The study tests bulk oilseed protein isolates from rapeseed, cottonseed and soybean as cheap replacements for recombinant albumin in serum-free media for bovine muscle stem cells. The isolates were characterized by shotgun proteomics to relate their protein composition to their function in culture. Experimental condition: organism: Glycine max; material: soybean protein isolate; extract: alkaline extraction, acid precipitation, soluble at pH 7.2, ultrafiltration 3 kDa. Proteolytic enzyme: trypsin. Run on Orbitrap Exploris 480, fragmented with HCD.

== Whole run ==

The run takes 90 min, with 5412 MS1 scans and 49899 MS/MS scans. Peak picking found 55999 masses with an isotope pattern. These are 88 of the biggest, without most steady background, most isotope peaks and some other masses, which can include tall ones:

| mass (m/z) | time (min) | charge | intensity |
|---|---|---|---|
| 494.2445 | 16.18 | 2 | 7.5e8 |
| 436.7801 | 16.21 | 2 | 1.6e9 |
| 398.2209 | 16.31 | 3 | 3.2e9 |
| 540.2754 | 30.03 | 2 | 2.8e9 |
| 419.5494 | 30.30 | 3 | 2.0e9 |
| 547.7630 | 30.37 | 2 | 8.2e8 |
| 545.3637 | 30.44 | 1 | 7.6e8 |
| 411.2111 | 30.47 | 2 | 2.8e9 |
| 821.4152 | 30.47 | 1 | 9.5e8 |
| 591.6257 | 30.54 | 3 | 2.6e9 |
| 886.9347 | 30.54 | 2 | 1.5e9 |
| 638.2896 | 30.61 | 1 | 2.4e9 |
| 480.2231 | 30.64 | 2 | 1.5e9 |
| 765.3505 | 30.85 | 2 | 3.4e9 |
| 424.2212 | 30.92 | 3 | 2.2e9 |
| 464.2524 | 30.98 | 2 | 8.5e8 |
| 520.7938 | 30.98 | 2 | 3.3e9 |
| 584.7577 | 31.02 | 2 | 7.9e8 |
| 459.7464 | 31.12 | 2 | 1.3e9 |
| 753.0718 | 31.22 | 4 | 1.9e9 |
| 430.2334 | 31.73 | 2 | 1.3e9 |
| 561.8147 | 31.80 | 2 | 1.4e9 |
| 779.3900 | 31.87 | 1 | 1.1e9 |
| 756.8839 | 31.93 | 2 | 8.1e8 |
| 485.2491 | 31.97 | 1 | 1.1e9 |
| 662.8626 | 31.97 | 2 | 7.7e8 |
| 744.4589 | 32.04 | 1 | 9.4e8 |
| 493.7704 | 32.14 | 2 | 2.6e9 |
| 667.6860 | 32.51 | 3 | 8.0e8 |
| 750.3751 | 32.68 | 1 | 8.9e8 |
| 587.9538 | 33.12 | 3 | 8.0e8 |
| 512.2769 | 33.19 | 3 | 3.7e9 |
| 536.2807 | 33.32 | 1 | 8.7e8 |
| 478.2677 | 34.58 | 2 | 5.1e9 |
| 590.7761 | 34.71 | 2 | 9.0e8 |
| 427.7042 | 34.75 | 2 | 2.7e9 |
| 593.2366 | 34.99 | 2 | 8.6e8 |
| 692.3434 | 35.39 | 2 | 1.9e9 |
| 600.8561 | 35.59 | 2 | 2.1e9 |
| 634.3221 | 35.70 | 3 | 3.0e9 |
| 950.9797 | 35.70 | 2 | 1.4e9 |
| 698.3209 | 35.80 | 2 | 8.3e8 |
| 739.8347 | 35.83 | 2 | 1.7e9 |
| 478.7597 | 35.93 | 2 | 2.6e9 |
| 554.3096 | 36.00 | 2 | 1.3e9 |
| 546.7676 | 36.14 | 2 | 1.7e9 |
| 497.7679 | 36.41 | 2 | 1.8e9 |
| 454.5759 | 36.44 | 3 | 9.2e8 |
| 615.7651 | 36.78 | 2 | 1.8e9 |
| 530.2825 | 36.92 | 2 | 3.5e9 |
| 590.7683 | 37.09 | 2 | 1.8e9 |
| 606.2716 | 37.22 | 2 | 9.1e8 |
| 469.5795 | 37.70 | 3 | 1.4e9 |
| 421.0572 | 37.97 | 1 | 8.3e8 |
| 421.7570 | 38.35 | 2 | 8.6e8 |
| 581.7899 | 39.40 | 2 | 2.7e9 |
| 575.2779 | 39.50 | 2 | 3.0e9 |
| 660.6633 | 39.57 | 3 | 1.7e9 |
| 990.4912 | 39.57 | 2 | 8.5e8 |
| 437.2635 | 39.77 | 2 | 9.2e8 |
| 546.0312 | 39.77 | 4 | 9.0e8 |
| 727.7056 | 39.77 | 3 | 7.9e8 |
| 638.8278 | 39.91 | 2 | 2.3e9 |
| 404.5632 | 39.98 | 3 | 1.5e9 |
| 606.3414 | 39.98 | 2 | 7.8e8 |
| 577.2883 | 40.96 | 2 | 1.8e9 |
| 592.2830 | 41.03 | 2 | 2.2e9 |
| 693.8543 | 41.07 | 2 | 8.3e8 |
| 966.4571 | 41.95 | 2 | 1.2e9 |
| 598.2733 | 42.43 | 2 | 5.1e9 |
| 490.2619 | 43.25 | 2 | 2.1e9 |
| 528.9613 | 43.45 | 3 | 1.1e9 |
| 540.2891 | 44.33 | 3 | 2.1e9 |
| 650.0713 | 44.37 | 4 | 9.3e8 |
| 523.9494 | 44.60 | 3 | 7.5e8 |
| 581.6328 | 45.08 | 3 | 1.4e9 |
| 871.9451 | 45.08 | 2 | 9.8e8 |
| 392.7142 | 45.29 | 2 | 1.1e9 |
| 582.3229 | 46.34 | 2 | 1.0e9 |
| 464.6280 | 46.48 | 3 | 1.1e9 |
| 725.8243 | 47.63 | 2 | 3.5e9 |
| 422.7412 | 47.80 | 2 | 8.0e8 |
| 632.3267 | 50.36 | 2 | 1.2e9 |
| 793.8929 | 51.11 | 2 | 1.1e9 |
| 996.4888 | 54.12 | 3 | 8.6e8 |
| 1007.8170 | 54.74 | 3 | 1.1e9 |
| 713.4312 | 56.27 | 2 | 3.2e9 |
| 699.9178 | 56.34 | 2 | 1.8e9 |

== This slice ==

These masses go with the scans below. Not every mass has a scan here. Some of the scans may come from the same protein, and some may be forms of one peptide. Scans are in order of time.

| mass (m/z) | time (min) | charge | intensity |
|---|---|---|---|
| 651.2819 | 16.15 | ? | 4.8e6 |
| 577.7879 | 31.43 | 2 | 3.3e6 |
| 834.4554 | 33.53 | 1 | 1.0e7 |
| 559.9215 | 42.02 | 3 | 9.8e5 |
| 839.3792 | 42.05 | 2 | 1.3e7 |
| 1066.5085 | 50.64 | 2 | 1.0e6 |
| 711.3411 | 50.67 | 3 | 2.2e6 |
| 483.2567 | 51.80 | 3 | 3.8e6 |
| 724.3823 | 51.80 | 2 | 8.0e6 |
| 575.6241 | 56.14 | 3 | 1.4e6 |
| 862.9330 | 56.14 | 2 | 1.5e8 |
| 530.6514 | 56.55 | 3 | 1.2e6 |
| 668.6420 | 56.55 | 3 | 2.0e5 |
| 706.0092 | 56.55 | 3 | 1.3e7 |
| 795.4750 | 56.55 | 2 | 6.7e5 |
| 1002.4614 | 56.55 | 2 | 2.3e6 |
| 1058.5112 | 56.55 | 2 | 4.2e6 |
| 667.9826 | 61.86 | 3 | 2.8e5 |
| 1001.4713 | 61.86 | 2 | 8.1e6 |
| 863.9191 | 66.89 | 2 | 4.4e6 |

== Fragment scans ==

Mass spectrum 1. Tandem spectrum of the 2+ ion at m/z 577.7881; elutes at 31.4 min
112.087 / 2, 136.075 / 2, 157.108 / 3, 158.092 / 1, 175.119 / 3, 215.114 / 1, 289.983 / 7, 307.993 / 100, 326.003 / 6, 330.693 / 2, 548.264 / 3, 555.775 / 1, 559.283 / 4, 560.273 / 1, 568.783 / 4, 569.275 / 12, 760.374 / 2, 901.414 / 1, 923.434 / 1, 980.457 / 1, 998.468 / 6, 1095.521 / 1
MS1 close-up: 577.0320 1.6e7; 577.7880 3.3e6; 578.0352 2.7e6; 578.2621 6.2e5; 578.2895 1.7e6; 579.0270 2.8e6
Candidates:
1. RPTFSNGYGR 99%
Source protein: a variant or close relative of Sucrose-binding protein (SBP, Q04672)
Annotated peaks:
112.087 / 2 [imm. R-NH3], 136.075 / 2 [imm. Y], 157.108 / 3 [y1-H2O], 158.092 / 1 [y1-NH3], 175.119 / 3 [y1], 215.114 / 1 [y2-NH3], 289.983 / 7 [?], 307.993 / 100 [?], 326.003 / 6 [?], 330.693 / 2 [?], 548.264 / 3 [?], 555.775 / 1 [?], 559.283 / 4 [?], 560.273 / 1 [?], 568.783 / 4 [p-H2O(2+)], 569.275 / 12 [p-NH3(2+)], 760.374 / 2 [b7], 901.414 / 1 [y8], 923.434 / 1 [b8], 980.457 / 1 [b9], 998.468 / 6 [y9], 1095.521 / 1 [?]

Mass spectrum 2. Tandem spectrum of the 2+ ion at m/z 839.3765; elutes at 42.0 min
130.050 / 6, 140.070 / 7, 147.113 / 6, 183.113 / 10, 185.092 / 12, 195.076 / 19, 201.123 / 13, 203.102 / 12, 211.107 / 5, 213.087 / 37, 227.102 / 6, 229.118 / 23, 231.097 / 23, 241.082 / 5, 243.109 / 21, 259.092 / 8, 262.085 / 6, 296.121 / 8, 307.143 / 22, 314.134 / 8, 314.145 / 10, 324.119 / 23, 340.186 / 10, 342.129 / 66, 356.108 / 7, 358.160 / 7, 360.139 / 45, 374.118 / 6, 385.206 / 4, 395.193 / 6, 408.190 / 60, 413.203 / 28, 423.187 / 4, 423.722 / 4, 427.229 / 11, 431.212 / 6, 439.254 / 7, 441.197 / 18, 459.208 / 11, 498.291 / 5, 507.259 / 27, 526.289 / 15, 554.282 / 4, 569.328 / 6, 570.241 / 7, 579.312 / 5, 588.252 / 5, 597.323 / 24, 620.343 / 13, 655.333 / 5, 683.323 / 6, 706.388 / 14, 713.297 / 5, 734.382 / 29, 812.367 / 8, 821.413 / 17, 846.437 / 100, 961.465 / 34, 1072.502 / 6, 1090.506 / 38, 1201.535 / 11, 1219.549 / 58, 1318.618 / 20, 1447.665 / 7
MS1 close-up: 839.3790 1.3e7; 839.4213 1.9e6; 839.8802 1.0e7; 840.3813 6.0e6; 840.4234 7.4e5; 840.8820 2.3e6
Candidates:
1. ETEVEEDPELVTC[+57.0215]K 99%
Source protein: a variant or close relative of Sucrose-binding protein (SBP, Q04672)
Annotated peaks:
130.050 / 6 [?], 140.070 / 7 [?], 147.113 / 6 [y1], 183.113 / 10 [int VT-H2O], 185.092 / 12 [?], 195.076 / 19 [?], 201.123 / 13 [int VT], 203.102 / 12 [a2], 211.107 / 5 [int EV-H2O], 213.087 / 37 [b2-H2O], 227.102 / 6 [int PE], 229.118 / 23 [int EV], 231.097 / 23 [b2], 241.082 / 5 [int EE-H2O], 243.109 / 21 [?], 259.092 / 8 [int EE], 262.085 / 6 [int TC[+57.0215]], 296.121 / 8 [?], 307.143 / 22 [y2], 314.134 / 8 [?], 314.145 / 10 [?], 324.119 / 23 [?], 340.186 / 10 [int PEL], 342.129 / 66 [b3-H2O], 356.108 / 7 [int EED-H2O], 358.160 / 7 [int EVE], 360.139 / 45 [b3], 374.118 / 6 [int EED], 385.206 / 4 [?], 395.193 / 6 [?], 408.190 / 60 [y3], 413.203 / 28 [?], 423.187 / 4 [?], 423.722 / 4 [y7(2+)], 427.229 / 11 [?], 431.212 / 6 [a4], 439.254 / 7 [int PELV], 441.197 / 18 [b4-H2O], 459.208 / 11 [b4], 498.291 / 5 [?], 507.259 / 27 [y4], 526.289 / 15 [?], 554.282 / 4 [?], 569.328 / 6 [?], 570.241 / 7 [b5-H2O], 579.312 / 5 [?], 588.252 / 5 [b5], 597.323 / 24 [?], 620.343 / 13 [y5], 655.333 / 5 [?], 683.323 / 6 [?], 706.388 / 14 [?], 713.297 / 5 [?], 734.382 / 29 [?], 812.367 / 8 [?], 821.413 / 17 [?], 846.437 / 100 [y7], 961.465 / 34 [y8], 1072.502 / 6 [y9-H2O], 1090.506 / 38 [y9], 1201.535 / 11 [y10-H2O], 1219.549 / 58 [y10], 1318.618 / 20 [y11], 1447.665 / 7 [y12]

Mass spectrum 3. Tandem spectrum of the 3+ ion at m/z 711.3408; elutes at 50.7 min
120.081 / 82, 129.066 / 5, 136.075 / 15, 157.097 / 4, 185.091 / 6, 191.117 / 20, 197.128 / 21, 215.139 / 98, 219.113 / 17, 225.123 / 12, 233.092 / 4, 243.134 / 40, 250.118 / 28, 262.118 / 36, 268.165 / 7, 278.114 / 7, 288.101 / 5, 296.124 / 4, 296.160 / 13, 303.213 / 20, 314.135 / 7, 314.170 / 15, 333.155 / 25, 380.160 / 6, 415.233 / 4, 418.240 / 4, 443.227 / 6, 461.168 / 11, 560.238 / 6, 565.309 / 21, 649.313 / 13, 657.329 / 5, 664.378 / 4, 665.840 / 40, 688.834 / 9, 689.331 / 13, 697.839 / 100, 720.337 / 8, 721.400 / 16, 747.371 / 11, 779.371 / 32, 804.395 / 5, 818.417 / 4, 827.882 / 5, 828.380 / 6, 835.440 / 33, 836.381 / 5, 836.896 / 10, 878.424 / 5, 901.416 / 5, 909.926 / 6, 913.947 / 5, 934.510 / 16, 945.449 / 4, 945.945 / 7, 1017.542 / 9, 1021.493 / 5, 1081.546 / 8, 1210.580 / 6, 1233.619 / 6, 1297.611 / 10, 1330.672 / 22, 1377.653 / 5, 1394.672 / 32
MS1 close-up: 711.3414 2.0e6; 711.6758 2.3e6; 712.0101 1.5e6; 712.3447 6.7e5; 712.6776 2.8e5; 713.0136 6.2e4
Candidates:
1. ELAFNYPSEM[+15.9949]VNGVFDRK 99%
Source protein: a variant or close relative of Sucrose-binding protein (SBP, Q04672)
Annotated peaks:
120.081 / 82 [imm. F], 129.066 / 5 [?], 136.075 / 15 [imm. Y], 157.097 / 4 [int GV], 185.091 / 6 [int PS], 191.117 / 20 [int AF-CO], 197.128 / 21 [?], 215.139 / 98 [a2], 219.113 / 17 [int AF], 225.123 / 12 [b2-H2O], 233.092 / 4 [?], 243.134 / 40 [b2], 250.118 / 28 [int NY-CO], 262.118 / 36 [int FN], 268.165 / 7 [?], 278.114 / 7 [int NY], 288.101 / 5 [?], 296.124 / 4 [int PSE-H2O], 296.160 / 13 [b3-H2O], 303.213 / 20 [y2], 314.135 / 7 [int PSE], 314.170 / 15 [b3], 333.155 / 25 [int AFN], 380.160 / 6 [?], 415.233 / 4 [?], 418.240 / 4 [y3], 443.227 / 6 [b4-H2O], 461.168 / 11 [int PSEM[+15.9949]], 560.238 / 6 [int PSEM[+15.9949]V], 565.309 / 21 [y4], 649.313 / 13 [y11(2+)], 657.329 / 5 [?], 664.378 / 4 [y5], 665.840 / 40 [y12-CH4SO(2+)], 688.834 / 9 [y12-H2O(2+)], 689.331 / 13 [y12-NH3(2+)], 697.839 / 100 [y12(2+)], 720.337 / 8 [b6-H2O], 721.400 / 16 [y6], 747.371 / 11 [y13-CH4SO(2+)], 779.371 / 32 [y13(2+)], 804.395 / 5 [?], 818.417 / 4 [y7-NH3], 827.882 / 5 [y14-NH3(2+)], 828.380 / 6 [y14-NH3(2+) M+1], 835.440 / 33 [y7], 836.381 / 5 [?], 836.896 / 10 [?], 878.424 / 5 [?], 901.416 / 5 [y15-NH3(2+)], 909.926 / 6 [y15(2+)], 913.947 / 5 [?], 934.510 / 16 [y8], 945.449 / 4 [y16(2+)], 945.945 / 7 [y16(2+) M+1], 1017.542 / 9 [y9-CH4SO], 1021.493 / 5 [?], 1081.546 / 8 [y9], 1210.580 / 6 [y10], 1233.619 / 6 [y11-CH4SO], 1297.611 / 10 [y11], 1330.672 / 22 [y12-CH4SO], 1377.653 / 5 [y12-NH3], 1394.672 / 32 [y12]

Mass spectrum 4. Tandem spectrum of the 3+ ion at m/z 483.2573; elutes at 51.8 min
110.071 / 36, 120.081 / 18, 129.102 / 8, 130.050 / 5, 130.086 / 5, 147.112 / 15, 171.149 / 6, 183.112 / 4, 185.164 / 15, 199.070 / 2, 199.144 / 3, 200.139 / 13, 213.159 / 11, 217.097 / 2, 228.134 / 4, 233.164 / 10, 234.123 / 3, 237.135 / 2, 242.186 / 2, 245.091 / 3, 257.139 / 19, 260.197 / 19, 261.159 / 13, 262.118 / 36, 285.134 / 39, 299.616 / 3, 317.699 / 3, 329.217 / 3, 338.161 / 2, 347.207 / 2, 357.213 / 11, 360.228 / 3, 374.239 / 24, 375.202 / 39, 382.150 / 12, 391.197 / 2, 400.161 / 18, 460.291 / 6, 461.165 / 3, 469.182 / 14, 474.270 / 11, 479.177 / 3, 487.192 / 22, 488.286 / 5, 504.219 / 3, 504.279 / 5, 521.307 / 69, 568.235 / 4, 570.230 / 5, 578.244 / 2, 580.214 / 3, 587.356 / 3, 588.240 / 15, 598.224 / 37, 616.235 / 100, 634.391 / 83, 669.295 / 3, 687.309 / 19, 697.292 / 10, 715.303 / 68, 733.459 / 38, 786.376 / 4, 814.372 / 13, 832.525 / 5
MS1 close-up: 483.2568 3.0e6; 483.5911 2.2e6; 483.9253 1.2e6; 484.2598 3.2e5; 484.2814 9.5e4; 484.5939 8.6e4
Candidates:
1. HFDSEVVLFNIK 99%
Source protein: a variant or close relative of Sucrose-binding protein (SBP, Q04672)
Annotated peaks:
110.071 / 36 [imm. H], 120.081 / 18 [imm. F], 129.102 / 8 [y1-H2O], 130.050 / 5 [?], 130.086 / 5 [y1-NH3], 147.112 / 15 [y1], 171.149 / 6 [int VV-CO], 183.112 / 4 [?], 185.164 / 15 [int VL-CO], 199.070 / 2 [?], 199.144 / 3 [int VV], 200.139 / 13 [int NI-CO], 213.159 / 11 [int VL], 217.097 / 2 [?], 228.134 / 4 [int NI], 233.164 / 10 [?], 234.123 / 3 [int FN-CO], 237.135 / 2 [?], 242.186 / 2 [y2-H2O], 245.091 / 3 [?], 257.139 / 19 [a2], 260.197 / 19 [y2], 261.159 / 13 [y4(2+)], 262.118 / 36 [int FN], 285.134 / 39 [b2], 299.616 / 3 [b5-H2O(2+)], 317.699 / 3 [y5(2+)], 329.217 / 3 [?], 338.161 / 2 [?], 347.207 / 2 [?], 357.213 / 11 [y3-NH3], 360.228 / 3 [int VLF], 374.239 / 24 [y3], 375.202 / 39 [int LFN], 382.150 / 12 [b3-H2O], 391.197 / 2 [?], 400.161 / 18 [b3], 460.291 / 6 [?], 461.165 / 3 [?], 469.182 / 14 [b4-H2O], 474.270 / 11 [int VLFN], 479.177 / 3 [int FDSE], 487.192 / 22 [b4], 488.286 / 5 [int LFNI], 504.219 / 3 [?], 504.279 / 5 [y4-NH3], 521.307 / 69 [y4], 568.235 / 4 [?], 570.230 / 5 [?], 578.244 / 2 [?], 580.214 / 3 [?], 587.356 / 3 [?], 588.240 / 15 [a5], 598.224 / 37 [b5-H2O], 616.235 / 100 [b5], 634.391 / 83 [y5], 669.295 / 3 [?], 687.309 / 19 [a6], 697.292 / 10 [b6-H2O], 715.303 / 68 [b6], 733.459 / 38 [y6], 786.376 / 4 [a7], 814.372 / 13 [b7], 832.525 / 5 [y7]

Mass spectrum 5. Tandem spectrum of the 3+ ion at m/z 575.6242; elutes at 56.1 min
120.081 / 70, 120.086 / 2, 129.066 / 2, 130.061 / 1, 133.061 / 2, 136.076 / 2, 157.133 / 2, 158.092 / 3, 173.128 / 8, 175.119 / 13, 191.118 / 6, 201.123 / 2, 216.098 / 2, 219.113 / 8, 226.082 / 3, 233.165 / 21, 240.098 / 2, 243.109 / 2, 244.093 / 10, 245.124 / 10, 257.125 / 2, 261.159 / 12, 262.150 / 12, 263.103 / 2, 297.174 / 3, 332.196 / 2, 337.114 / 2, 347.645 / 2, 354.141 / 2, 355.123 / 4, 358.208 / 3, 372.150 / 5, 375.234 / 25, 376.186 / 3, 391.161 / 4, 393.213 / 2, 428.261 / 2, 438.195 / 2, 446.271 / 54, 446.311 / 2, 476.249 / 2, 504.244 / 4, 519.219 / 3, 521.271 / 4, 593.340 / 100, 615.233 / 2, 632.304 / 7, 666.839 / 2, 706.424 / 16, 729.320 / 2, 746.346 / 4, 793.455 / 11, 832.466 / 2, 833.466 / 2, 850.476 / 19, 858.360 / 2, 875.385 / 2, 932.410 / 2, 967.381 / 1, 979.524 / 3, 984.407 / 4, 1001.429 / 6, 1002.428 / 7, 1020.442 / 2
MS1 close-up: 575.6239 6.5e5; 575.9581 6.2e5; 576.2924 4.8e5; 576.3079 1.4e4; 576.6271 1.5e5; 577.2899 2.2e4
Candidates:
1. LFDQQNEGSIFAISR 99%
Source protein: a variant or close relative of Sucrose-binding protein (SBP, Q04672)
Annotated peaks:
120.081 / 70 [imm. F], 120.086 / 2 [?], 129.066 / 2 [?], 130.061 / 1 [?], 133.061 / 2 [?], 136.076 / 2 [?], 157.133 / 2 [?], 158.092 / 3 [y1-NH3], 173.128 / 8 [int SI-CO], 175.119 / 13 [y1], 191.118 / 6 [int FA-CO], 201.123 / 2 [int SI], 216.098 / 2 [int DQ-CO], 219.113 / 8 [int FA], 226.082 / 3 [?], 233.165 / 21 [a2], 240.098 / 2 [?], 243.109 / 2 [int QN], 244.093 / 10 [int DQ], 245.124 / 10 [y2-NH3], 257.125 / 2 [int QQ], 261.159 / 12 [b2], 262.150 / 12 [y2], 263.103 / 2 [int FD], 297.174 / 3 [y5(2+)], 332.196 / 2 [int IFA], 337.114 / 2 [?], 347.645 / 2 [?], 354.141 / 2 [?], 355.123 / 4 [?], 358.208 / 3 [y3-NH3], 372.150 / 5 [int DQQ], 375.234 / 25 [y3], 376.186 / 3 [b3], 391.161 / 4 [int FDQ], 393.213 / 2 [?], 428.261 / 2 [y4-H2O], 438.195 / 2 [?], 446.271 / 54 [y4], 446.311 / 2 [?], 476.249 / 2 [a4], 504.244 / 4 [b4], 519.219 / 3 [int FDQQ], 521.271 / 4 [?], 593.340 / 100 [y5], 615.233 / 2 [?], 632.304 / 7 [b5], 666.839 / 2 [?], 706.424 / 16 [y6], 729.320 / 2 [b6-NH3], 746.346 / 4 [b6], 793.455 / 11 [y7], 832.466 / 2 [y8-H2O], 833.466 / 2 [y8-H2O M+1], 850.476 / 19 [y8], 858.360 / 2 [b7-NH3], 875.385 / 2 [b7], 932.410 / 2 [b8], 967.381 / 1 [?], 979.524 / 3 [y9], 984.407 / 4 [?], 1001.429 / 6 [b9-H2O], 1002.428 / 7 [b9-H2O M+1], 1020.442 / 2 [?]

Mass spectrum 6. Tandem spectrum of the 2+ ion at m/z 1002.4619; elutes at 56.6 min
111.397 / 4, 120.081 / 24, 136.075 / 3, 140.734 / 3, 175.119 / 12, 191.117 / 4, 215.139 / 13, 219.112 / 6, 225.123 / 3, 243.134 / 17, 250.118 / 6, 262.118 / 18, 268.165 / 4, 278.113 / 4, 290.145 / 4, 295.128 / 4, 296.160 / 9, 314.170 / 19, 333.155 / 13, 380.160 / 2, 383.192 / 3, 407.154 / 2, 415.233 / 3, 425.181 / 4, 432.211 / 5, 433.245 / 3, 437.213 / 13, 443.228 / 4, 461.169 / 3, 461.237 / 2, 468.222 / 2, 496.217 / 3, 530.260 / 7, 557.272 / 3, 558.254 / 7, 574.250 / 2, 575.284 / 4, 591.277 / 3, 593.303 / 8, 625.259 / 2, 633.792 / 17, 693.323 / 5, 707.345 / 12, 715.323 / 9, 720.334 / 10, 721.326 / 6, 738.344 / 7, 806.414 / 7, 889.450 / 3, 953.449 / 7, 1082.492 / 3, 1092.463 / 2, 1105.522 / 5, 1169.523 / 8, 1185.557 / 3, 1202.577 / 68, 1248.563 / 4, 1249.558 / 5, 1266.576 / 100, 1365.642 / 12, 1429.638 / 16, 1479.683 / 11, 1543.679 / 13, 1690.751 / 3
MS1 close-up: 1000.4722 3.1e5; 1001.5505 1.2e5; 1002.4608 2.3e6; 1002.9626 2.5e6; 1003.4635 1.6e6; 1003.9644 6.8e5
Against scan 3, the neutral mass is about 128.09 Da lighter. The peaks in common include that scan's b2 and b3. Shifted by that mass: scan 3's y2 to 175.119 (y1 here), y3 to 290.145 (y2 here), y4 to 437.213 (y3 here), y6 to 593.303 (y5 here), y7 to 707.345 (y6 here).
Candidates:
1. ELAFNYPSEM[+15.9949]VNGVFDR 99%
Source protein: a variant or close relative of Sucrose-binding protein (SBP, Q04672)
Annotated peaks:
111.397 / 4 [?], 120.081 / 24 [imm. F], 136.075 / 3 [imm. Y], 140.734 / 3 [?], 175.119 / 12 [y1], 191.117 / 4 [int AF-CO], 215.139 / 13 [a2], 219.112 / 6 [int AF], 225.123 / 3 [b2-H2O], 243.134 / 17 [b2], 250.118 / 6 [int NY-CO], 262.118 / 18 [int FN], 268.165 / 4 [?], 278.113 / 4 [int NY], 290.145 / 4 [y2], 295.128 / 4 [?], 296.160 / 9 [b3-H2O], 314.170 / 19 [b3], 333.155 / 13 [int AFN], 380.160 / 2 [?], 383.192 / 3 [?], 407.154 / 2 [?], 415.233 / 3 [?], 425.181 / 4 [int FNY], 432.211 / 5 [?], 433.245 / 3 [a4], 437.213 / 13 [y3], 443.228 / 4 [b4-H2O], 461.169 / 3 [int PSEM[+15.9949]], 461.237 / 2 [b4], 468.222 / 2 [y8-H2O(2+)], 496.217 / 3 [int AFNY], 530.260 / 7 [?], 557.272 / 3 [b5-H2O], 558.254 / 7 [b5-NH3], 574.250 / 2 [?], 575.284 / 4 [b5], 591.277 / 3 [?], 593.303 / 8 [y5], 625.259 / 2 [?], 633.792 / 17 [y11(2+)], 693.323 / 5 [?], 707.345 / 12 [y6], 715.323 / 9 [y12(2+)], 720.334 / 10 [b6-H2O], 721.326 / 6 [?], 738.344 / 7 [b6], 806.414 / 7 [y7], 889.450 / 3 [y8-CH4SO], 953.449 / 7 [y8], 1082.492 / 3 [y9], 1092.463 / 2 [?], 1105.522 / 5 [y10-CH4SO], 1169.523 / 8 [y10], 1185.557 / 3 [?], 1202.577 / 68 [y11-CH4SO], 1248.563 / 4 [y11-H2O], 1249.558 / 5 [y11-NH3], 1266.576 / 100 [y11], 1365.642 / 12 [y12-CH4SO], 1429.638 / 16 [y12], 1479.683 / 11 [y13-CH4SO], 1543.679 / 13 [y13], 1690.751 / 3 [y14]

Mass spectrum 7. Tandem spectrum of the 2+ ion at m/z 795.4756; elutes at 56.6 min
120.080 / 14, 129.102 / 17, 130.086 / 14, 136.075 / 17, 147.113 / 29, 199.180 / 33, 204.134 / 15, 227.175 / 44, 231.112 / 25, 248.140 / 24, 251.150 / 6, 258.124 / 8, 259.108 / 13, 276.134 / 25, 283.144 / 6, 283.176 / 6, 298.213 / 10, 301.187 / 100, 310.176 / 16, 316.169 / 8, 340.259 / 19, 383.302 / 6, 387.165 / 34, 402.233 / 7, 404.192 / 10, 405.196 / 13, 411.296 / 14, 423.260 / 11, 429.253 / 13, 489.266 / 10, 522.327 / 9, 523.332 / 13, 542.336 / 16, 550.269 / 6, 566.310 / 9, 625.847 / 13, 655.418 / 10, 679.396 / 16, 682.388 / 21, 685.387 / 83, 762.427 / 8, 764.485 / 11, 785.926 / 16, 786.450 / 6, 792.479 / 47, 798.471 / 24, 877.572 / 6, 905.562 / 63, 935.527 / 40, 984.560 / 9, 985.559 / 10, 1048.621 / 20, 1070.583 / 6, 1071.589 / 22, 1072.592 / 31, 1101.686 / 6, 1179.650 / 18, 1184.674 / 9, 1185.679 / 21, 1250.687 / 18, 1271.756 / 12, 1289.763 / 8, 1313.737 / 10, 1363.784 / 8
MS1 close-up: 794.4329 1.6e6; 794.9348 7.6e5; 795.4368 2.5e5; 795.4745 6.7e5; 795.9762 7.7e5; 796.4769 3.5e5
Candidates:
1. LLLAMLHIPVSTPGK 99%
Source protein: a variant or close relative of Sucrose-binding protein (SBP, Q04672)
Annotated peaks:
120.080 / 14 [?], 129.102 / 17 [y1-H2O], 130.086 / 14 [y1-NH3], 136.075 / 17 [?], 147.113 / 29 [y1], 199.180 / 33 [a2], 204.134 / 15 [y2], 227.175 / 44 [b2], 231.112 / 25 [?], 248.140 / 24 [?], 251.150 / 6 [int LH], 258.124 / 8 [?], 259.108 / 13 [?], 276.134 / 25 [?], 283.144 / 6 [?], 283.176 / 6 [y3-H2O], 298.213 / 10 [int LLA], 301.187 / 100 [y3], 310.176 / 16 [?], 316.169 / 8 [int LAM], 340.259 / 19 [b3], 383.302 / 6 [a4], 387.165 / 34 [?], 402.233 / 7 [y4], 404.192 / 10 [?], 405.196 / 13 [?], 411.296 / 14 [b4], 423.260 / 11 [?], 429.253 / 13 [int LLAM], 489.266 / 10 [y5], 522.327 / 9 [?], 523.332 / 13 [?], 542.336 / 16 [b5], 550.269 / 6 [?], 566.310 / 9 [?], 625.847 / 13 [y12(2+)], 655.418 / 10 [b6], 679.396 / 16 [?], 682.388 / 21 [y13(2+)], 685.387 / 83 [y7], 762.427 / 8 [?], 764.485 / 11 [a7], 785.926 / 16 [?], 786.450 / 6 [?], 792.479 / 47 [b7], 798.471 / 24 [y8], 877.572 / 6 [a8], 905.562 / 63 [b8], 935.527 / 40 [y9], 984.560 / 9 [?], 985.559 / 10 [?], 1048.621 / 20 [y10], 1070.583 / 6 [?], 1071.589 / 22 [?], 1072.592 / 31 [?], 1101.686 / 6 [b10], 1179.650 / 18 [y11], 1184.674 / 9 [?], 1185.679 / 21 [?], 1250.687 / 18 [y12], 1271.756 / 12 [b12-H2O], 1289.763 / 8 [b12], 1313.737 / 10 [?], 1363.784 / 8 [y13]
Probable second peptide in the scan: QFQLSAQYVVLYK, charge 2, m/z 793.93; its peaks: 276.134 (b2), 310.176 (y2), 404.192 (b3), 423.260 (y3), 522.327 (y4), 1070.583 (y9)

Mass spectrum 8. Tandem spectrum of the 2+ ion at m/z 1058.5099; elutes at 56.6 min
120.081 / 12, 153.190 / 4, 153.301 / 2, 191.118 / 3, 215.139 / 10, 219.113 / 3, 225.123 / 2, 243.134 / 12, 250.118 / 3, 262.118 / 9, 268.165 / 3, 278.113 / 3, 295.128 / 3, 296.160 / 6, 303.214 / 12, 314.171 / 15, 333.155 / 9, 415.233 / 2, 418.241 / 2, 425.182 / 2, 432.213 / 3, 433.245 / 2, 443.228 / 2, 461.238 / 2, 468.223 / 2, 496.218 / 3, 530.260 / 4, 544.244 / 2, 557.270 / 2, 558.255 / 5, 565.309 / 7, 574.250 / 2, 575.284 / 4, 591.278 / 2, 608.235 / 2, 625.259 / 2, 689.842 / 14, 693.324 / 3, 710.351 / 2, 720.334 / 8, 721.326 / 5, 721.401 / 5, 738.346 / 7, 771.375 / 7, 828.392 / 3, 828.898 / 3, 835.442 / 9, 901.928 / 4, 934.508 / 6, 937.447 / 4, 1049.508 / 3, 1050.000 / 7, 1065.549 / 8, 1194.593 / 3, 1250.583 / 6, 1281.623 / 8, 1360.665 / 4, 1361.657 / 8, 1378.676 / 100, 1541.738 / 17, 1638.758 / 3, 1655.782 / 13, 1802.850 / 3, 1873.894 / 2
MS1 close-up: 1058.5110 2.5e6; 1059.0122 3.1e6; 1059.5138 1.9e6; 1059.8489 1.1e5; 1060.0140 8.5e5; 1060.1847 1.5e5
Compared with scan 3, this peptide measures about 16.00 Da lighter. The peaks in common include that scan's b2, b3, y2, y3, y4, y6, y7 and y8. Shifted by that mass, divided by the ion's charge: that scan's y9 to 1065.549, y10 to 1194.593, y11 to 1281.623, y12 to 1378.676, y12(2+) to 689.842.
Candidates:
1. ELAFNYPSEMVNGVFDRK 99%
Source protein: a variant or close relative of Sucrose-binding protein (SBP, Q04672)
Annotated peaks:
120.081 / 12 [imm. F], 153.190 / 4 [?], 153.301 / 2 [?], 191.118 / 3 [int AF-CO], 215.139 / 10 [a2], 219.113 / 3 [int AF], 225.123 / 2 [b2-H2O], 243.134 / 12 [b2], 250.118 / 3 [int NY-CO], 262.118 / 9 [int FN], 268.165 / 3 [?], 278.113 / 3 [int NY], 295.128 / 3 [?], 296.160 / 6 [b3-H2O], 303.214 / 12 [y2], 314.171 / 15 [b3], 333.155 / 9 [int AFN], 415.233 / 2 [?], 418.241 / 2 [y3], 425.182 / 2 [int FNY], 432.213 / 3 [?], 433.245 / 2 [a4], 443.228 / 2 [b4-H2O], 461.238 / 2 [b4], 468.223 / 2 [?], 496.218 / 3 [int AFNY], 530.260 / 4 [?], 544.244 / 2 [int PSEMV], 557.270 / 2 [b5-H2O], 558.255 / 5 [b5-NH3], 565.309 / 7 [y4], 574.250 / 2 [?], 575.284 / 4 [b5], 591.278 / 2 [?], 608.235 / 2 [?], 625.259 / 2 [?], 689.842 / 14 [y12(2+)], 693.324 / 3 [?], 710.351 / 2 [a6], 720.334 / 8 [b6-H2O], 721.326 / 5 [?], 721.401 / 5 [y6], 738.346 / 7 [b6], 771.375 / 7 [y13(2+)], 828.392 / 3 [y14(2+)], 828.898 / 3 [y14(2+) M+1], 835.442 / 9 [y7], 901.928 / 4 [y15(2+)], 934.508 / 6 [y8], 937.447 / 4 [y16(2+)], 1049.508 / 3 [p-H2O(2+)], 1050.000 / 7 [p-NH3(2+)], 1065.549 / 8 [y9], 1194.593 / 3 [y10], 1250.583 / 6 [?], 1281.623 / 8 [y11], 1360.665 / 4 [y12-H2O], 1361.657 / 8 [y12-NH3], 1378.676 / 100 [y12], 1541.738 / 17 [y13], 1638.758 / 3 [y14-NH3], 1655.782 / 13 [y14], 1802.850 / 3 [y15], 1873.894 / 2 [y16]

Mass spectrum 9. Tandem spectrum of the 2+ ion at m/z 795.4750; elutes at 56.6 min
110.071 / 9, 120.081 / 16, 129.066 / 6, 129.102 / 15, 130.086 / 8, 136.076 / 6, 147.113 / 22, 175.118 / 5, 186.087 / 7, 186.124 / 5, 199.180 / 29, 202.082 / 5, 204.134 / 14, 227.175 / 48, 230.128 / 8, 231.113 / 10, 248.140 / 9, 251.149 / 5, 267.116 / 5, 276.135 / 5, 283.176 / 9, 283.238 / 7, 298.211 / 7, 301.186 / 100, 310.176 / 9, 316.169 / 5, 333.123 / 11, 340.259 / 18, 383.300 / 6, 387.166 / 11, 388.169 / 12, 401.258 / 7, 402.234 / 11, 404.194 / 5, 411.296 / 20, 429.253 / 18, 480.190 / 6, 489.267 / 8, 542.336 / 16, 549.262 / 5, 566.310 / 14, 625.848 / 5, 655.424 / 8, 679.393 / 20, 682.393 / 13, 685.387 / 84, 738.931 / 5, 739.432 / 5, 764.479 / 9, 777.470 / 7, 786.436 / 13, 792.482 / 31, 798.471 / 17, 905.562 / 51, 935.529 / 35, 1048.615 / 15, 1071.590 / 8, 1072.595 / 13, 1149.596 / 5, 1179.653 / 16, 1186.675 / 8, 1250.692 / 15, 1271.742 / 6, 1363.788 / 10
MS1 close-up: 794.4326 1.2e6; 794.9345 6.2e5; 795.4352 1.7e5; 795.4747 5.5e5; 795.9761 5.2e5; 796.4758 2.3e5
The same precursor as scan 7 and at about the same time. Recurring here: scan 7's y7, y8, y9, y10, y11, y12, y12(2+) and y13(2+).
Candidates:
1. LLLAMLHIPVSTPGK 99%
Source protein: a variant or close relative of Sucrose-binding protein (SBP, Q04672)
Annotated peaks:
110.071 / 9 [imm. H], 120.081 / 16 [?], 129.066 / 6 [?], 129.102 / 15 [y1-H2O], 130.086 / 8 [y1-NH3], 136.076 / 6 [?], 147.113 / 22 [y1], 175.118 / 5 [?], 186.087 / 7 [?], 186.124 / 5 [y2-H2O], 199.180 / 29 [a2], 202.082 / 5 [?], 204.134 / 14 [y2], 227.175 / 48 [b2], 230.128 / 8 [?], 231.113 / 10 [?], 248.140 / 9 [?], 251.149 / 5 [int LH], 267.116 / 5 [?], 276.135 / 5 [?], 283.176 / 9 [y3-H2O], 283.238 / 7 [?], 298.211 / 7 [int LLA], 301.186 / 100 [y3], 310.176 / 9 [?], 316.169 / 5 [int LAM], 333.123 / 11 [?], 340.259 / 18 [b3], 383.300 / 6 [a4], 387.166 / 11 [?], 388.169 / 12 [?], 401.258 / 7 [?], 402.234 / 11 [y4], 404.194 / 5 [?], 411.296 / 20 [b4], 429.253 / 18 [int LLAM], 480.190 / 6 [?], 489.267 / 8 [y5], 542.336 / 16 [b5], 549.262 / 5 [?], 566.310 / 14 [?], 625.848 / 5 [y12(2+)], 655.424 / 8 [b6], 679.393 / 20 [?], 682.393 / 13 [y13(2+)], 685.387 / 84 [y7], 738.931 / 5 [y14(2+)], 739.432 / 5 [y14(2+) M+1], 764.479 / 9 [a7], 777.470 / 7 [?], 786.436 / 13 [?], 792.482 / 31 [b7], 798.471 / 17 [y8], 905.562 / 51 [b8], 935.529 / 35 [y9], 1048.615 / 15 [y10], 1071.590 / 8 [?], 1072.595 / 13 [?], 1149.596 / 5 [?], 1179.653 / 16 [y11], 1186.675 / 8 [?], 1250.692 / 15 [y12], 1271.742 / 6 [b12-H2O], 1363.788 / 10 [?]

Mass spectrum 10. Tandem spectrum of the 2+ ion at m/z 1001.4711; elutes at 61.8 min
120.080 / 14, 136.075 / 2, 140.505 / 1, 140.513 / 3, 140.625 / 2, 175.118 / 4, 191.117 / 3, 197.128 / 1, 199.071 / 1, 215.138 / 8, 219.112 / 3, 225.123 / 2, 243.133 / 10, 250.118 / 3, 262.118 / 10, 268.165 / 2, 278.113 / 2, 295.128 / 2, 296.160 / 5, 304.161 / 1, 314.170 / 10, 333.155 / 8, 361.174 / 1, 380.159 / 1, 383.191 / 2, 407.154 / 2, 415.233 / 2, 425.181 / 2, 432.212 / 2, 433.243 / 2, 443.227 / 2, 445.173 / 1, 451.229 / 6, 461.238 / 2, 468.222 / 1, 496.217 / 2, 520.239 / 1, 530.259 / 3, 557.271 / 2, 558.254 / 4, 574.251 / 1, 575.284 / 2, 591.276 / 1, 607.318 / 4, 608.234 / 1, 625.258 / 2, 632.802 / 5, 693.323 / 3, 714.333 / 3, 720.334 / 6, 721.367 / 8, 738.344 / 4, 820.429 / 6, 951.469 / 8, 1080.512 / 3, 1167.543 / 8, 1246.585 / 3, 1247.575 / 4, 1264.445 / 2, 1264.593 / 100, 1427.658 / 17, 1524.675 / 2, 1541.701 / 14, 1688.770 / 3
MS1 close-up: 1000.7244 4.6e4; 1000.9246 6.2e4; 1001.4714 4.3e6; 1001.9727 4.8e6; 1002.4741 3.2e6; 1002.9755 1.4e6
Candidates:
1. ELAFNYPSEMVNGVFER 99%
Source protein: a variant or close relative of Sucrose-binding protein (SBP, Q04672)
Annotated peaks:
120.080 / 14 [imm. F], 136.075 / 2 [imm. Y], 140.505 / 1 [?], 140.513 / 3 [?], 140.625 / 2 [?], 175.118 / 4 [y1], 191.117 / 3 [int AF-CO], 197.128 / 1 [?], 199.071 / 1 [?], 215.138 / 8 [a2], 219.112 / 3 [int AF], 225.123 / 2 [b2-H2O], 243.133 / 10 [b2], 250.118 / 3 [int NY-CO], 262.118 / 10 [int FN], 268.165 / 2 [?], 278.113 / 2 [int NY], 295.128 / 2 [?], 296.160 / 5 [b3-H2O], 304.161 / 1 [y2], 314.170 / 10 [b3], 333.155 / 8 [int AFN], 361.174 / 1 [?], 380.159 / 1 [?], 383.191 / 2 [?], 407.154 / 2 [?], 415.233 / 2 [?], 425.181 / 2 [int FNY], 432.212 / 2 [?], 433.243 / 2 [a4], 443.227 / 2 [b4-H2O], 445.173 / 1 [int PSEM], 451.229 / 6 [y3], 461.238 / 2 [b4], 468.222 / 1 [?], 496.217 / 2 [int AFNY], 520.239 / 1 [?], 530.259 / 3 [?], 557.271 / 2 [b5-H2O], 558.254 / 4 [b5-NH3], 574.251 / 1 [?], 575.284 / 2 [b5], 591.276 / 1 [?], 607.318 / 4 [y5], 608.234 / 1 [?], 625.258 / 2 [?], 632.802 / 5 [y11(2+)], 693.323 / 3 [?], 714.333 / 3 [y12(2+)], 720.334 / 6 [b6-H2O], 721.367 / 8 [y6], 738.344 / 4 [b6], 820.429 / 6 [y7], 951.469 / 8 [y8], 1080.512 / 3 [y9], 1167.543 / 8 [y10], 1246.585 / 3 [y11-H2O], 1247.575 / 4 [y11-NH3], 1264.445 / 2 [?], 1264.593 / 100 [y11], 1427.658 / 17 [y12], 1524.675 / 2 [y13-NH3], 1541.701 / 14 [y13], 1688.770 / 3 [y14]

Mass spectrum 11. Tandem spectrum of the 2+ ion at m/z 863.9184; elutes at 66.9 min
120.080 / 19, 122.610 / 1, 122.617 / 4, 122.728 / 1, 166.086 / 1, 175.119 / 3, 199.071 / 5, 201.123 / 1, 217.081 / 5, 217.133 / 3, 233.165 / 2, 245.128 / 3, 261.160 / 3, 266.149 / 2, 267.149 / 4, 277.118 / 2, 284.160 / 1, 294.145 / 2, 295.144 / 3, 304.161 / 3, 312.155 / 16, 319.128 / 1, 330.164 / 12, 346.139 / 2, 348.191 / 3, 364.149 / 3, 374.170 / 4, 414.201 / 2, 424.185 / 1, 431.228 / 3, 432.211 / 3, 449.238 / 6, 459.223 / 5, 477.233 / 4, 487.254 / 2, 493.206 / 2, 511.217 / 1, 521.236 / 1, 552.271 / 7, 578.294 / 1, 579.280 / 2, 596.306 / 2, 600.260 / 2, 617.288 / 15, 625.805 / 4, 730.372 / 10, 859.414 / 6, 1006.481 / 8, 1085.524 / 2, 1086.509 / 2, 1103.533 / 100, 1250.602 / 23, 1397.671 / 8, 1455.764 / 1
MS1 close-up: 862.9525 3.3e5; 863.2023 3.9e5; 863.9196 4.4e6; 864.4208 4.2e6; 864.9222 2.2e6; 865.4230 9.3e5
Candidates:
1. ESLFFPFELPSEER 99%
Source protein: a variant or close relative of Sucrose-binding protein (SBP, Q04672)
Annotated peaks:
120.080 / 19 [imm. F], 122.610 / 1 [?], 122.617 / 4 [?], 122.728 / 1 [?], 166.086 / 1 [?], 175.119 / 3 [y1], 199.071 / 5 [b2-H2O], 201.123 / 1 [int SL], 217.081 / 5 [b2], 217.133 / 3 [int FP-CO], 233.165 / 2 [int LF-CO], 245.128 / 3 [int FP], 261.160 / 3 [int LF], 266.149 / 2 [?], 267.149 / 4 [int FF-CO], 277.118 / 2 [int FE], 284.160 / 1 [?], 294.145 / 2 [?], 295.144 / 3 [int FF], 304.161 / 3 [y2], 312.155 / 16 [b3-H2O], 319.128 / 1 [?], 330.164 / 12 [b3], 346.139 / 2 [?], 348.191 / 3 [int SLF], 364.149 / 3 [?], 374.170 / 4 [int PFE], 414.201 / 2 [?], 424.185 / 1 [?], 431.228 / 3 [?], 432.211 / 3 [?], 449.238 / 6 [a4], 459.223 / 5 [b4-H2O], 477.233 / 4 [b4], 487.254 / 2 [int PFEL], 493.206 / 2 [?], 511.217 / 1 [?], 521.236 / 1 [int FPFE], 552.271 / 7 [y9(2+)], 578.294 / 1 [?], 579.280 / 2 [?], 596.306 / 2 [?], 600.260 / 2 [y5-NH3], 617.288 / 15 [y5], 625.805 / 4 [y10(2+)], 730.372 / 10 [y6], 859.414 / 6 [y7], 1006.481 / 8 [y8], 1085.524 / 2 [y9-H2O], 1086.509 / 2 [y9-NH3], 1103.533 / 100 [y9], 1250.602 / 23 [y10], 1397.671 / 8 [y11], 1455.764 / 1 [?]

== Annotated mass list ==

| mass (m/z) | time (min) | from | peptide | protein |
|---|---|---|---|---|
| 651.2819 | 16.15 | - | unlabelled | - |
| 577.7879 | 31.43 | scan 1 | RPTFSNGYGR | a variant or close relative of SBP |
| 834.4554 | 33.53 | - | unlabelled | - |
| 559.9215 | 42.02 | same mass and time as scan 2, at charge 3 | ETEVEEDPELVTC[+57.0215]K | a variant or close relative of SBP |
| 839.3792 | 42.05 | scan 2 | ETEVEEDPELVTC[+57.0215]K | a variant or close relative of SBP |
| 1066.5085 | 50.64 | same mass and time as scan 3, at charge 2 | ELAFNYPSEM[+15.9949]VNGVFDRK | a variant or close relative of SBP |
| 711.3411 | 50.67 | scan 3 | ELAFNYPSEM[+15.9949]VNGVFDRK | a variant or close relative of SBP |
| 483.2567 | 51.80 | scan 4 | HFDSEVVLFNIK | a variant or close relative of SBP |
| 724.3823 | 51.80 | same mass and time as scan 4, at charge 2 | HFDSEVVLFNIK | a variant or close relative of SBP |
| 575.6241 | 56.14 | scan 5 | LFDQQNEGSIFAISR | a variant or close relative of SBP |
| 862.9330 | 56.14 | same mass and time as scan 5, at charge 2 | LFDQQNEGSIFAISR | a variant or close relative of SBP |
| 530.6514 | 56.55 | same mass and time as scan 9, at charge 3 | LLLAMLHIPVSTPGK | a variant or close relative of SBP |
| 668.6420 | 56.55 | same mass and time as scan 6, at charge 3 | ELAFNYPSEM[+15.9949]VNGVFDR | a variant or close relative of SBP |
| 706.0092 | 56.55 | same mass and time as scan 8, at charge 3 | ELAFNYPSEMVNGVFDRK | a variant or close relative of SBP |
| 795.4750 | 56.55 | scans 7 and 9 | LLLAMLHIPVSTPGK | a variant or close relative of SBP |
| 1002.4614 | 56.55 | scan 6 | ELAFNYPSEM[+15.9949]VNGVFDR | a variant or close relative of SBP |
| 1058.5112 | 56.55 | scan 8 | ELAFNYPSEMVNGVFDRK | a variant or close relative of SBP |
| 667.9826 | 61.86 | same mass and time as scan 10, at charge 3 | ELAFNYPSEMVNGVFER | a variant or close relative of SBP |
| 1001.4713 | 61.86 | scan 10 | ELAFNYPSEMVNGVFER | a variant or close relative of SBP |
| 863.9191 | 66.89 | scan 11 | ESLFFPFELPSEER | a variant or close relative of SBP |

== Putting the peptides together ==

- Scans 1, 2, 3, 4, 5, 6, 7, 8, 9, 10 and 11: 9 peptides of Sucrose-binding protein (SBP, Q04672) or of its close relatives.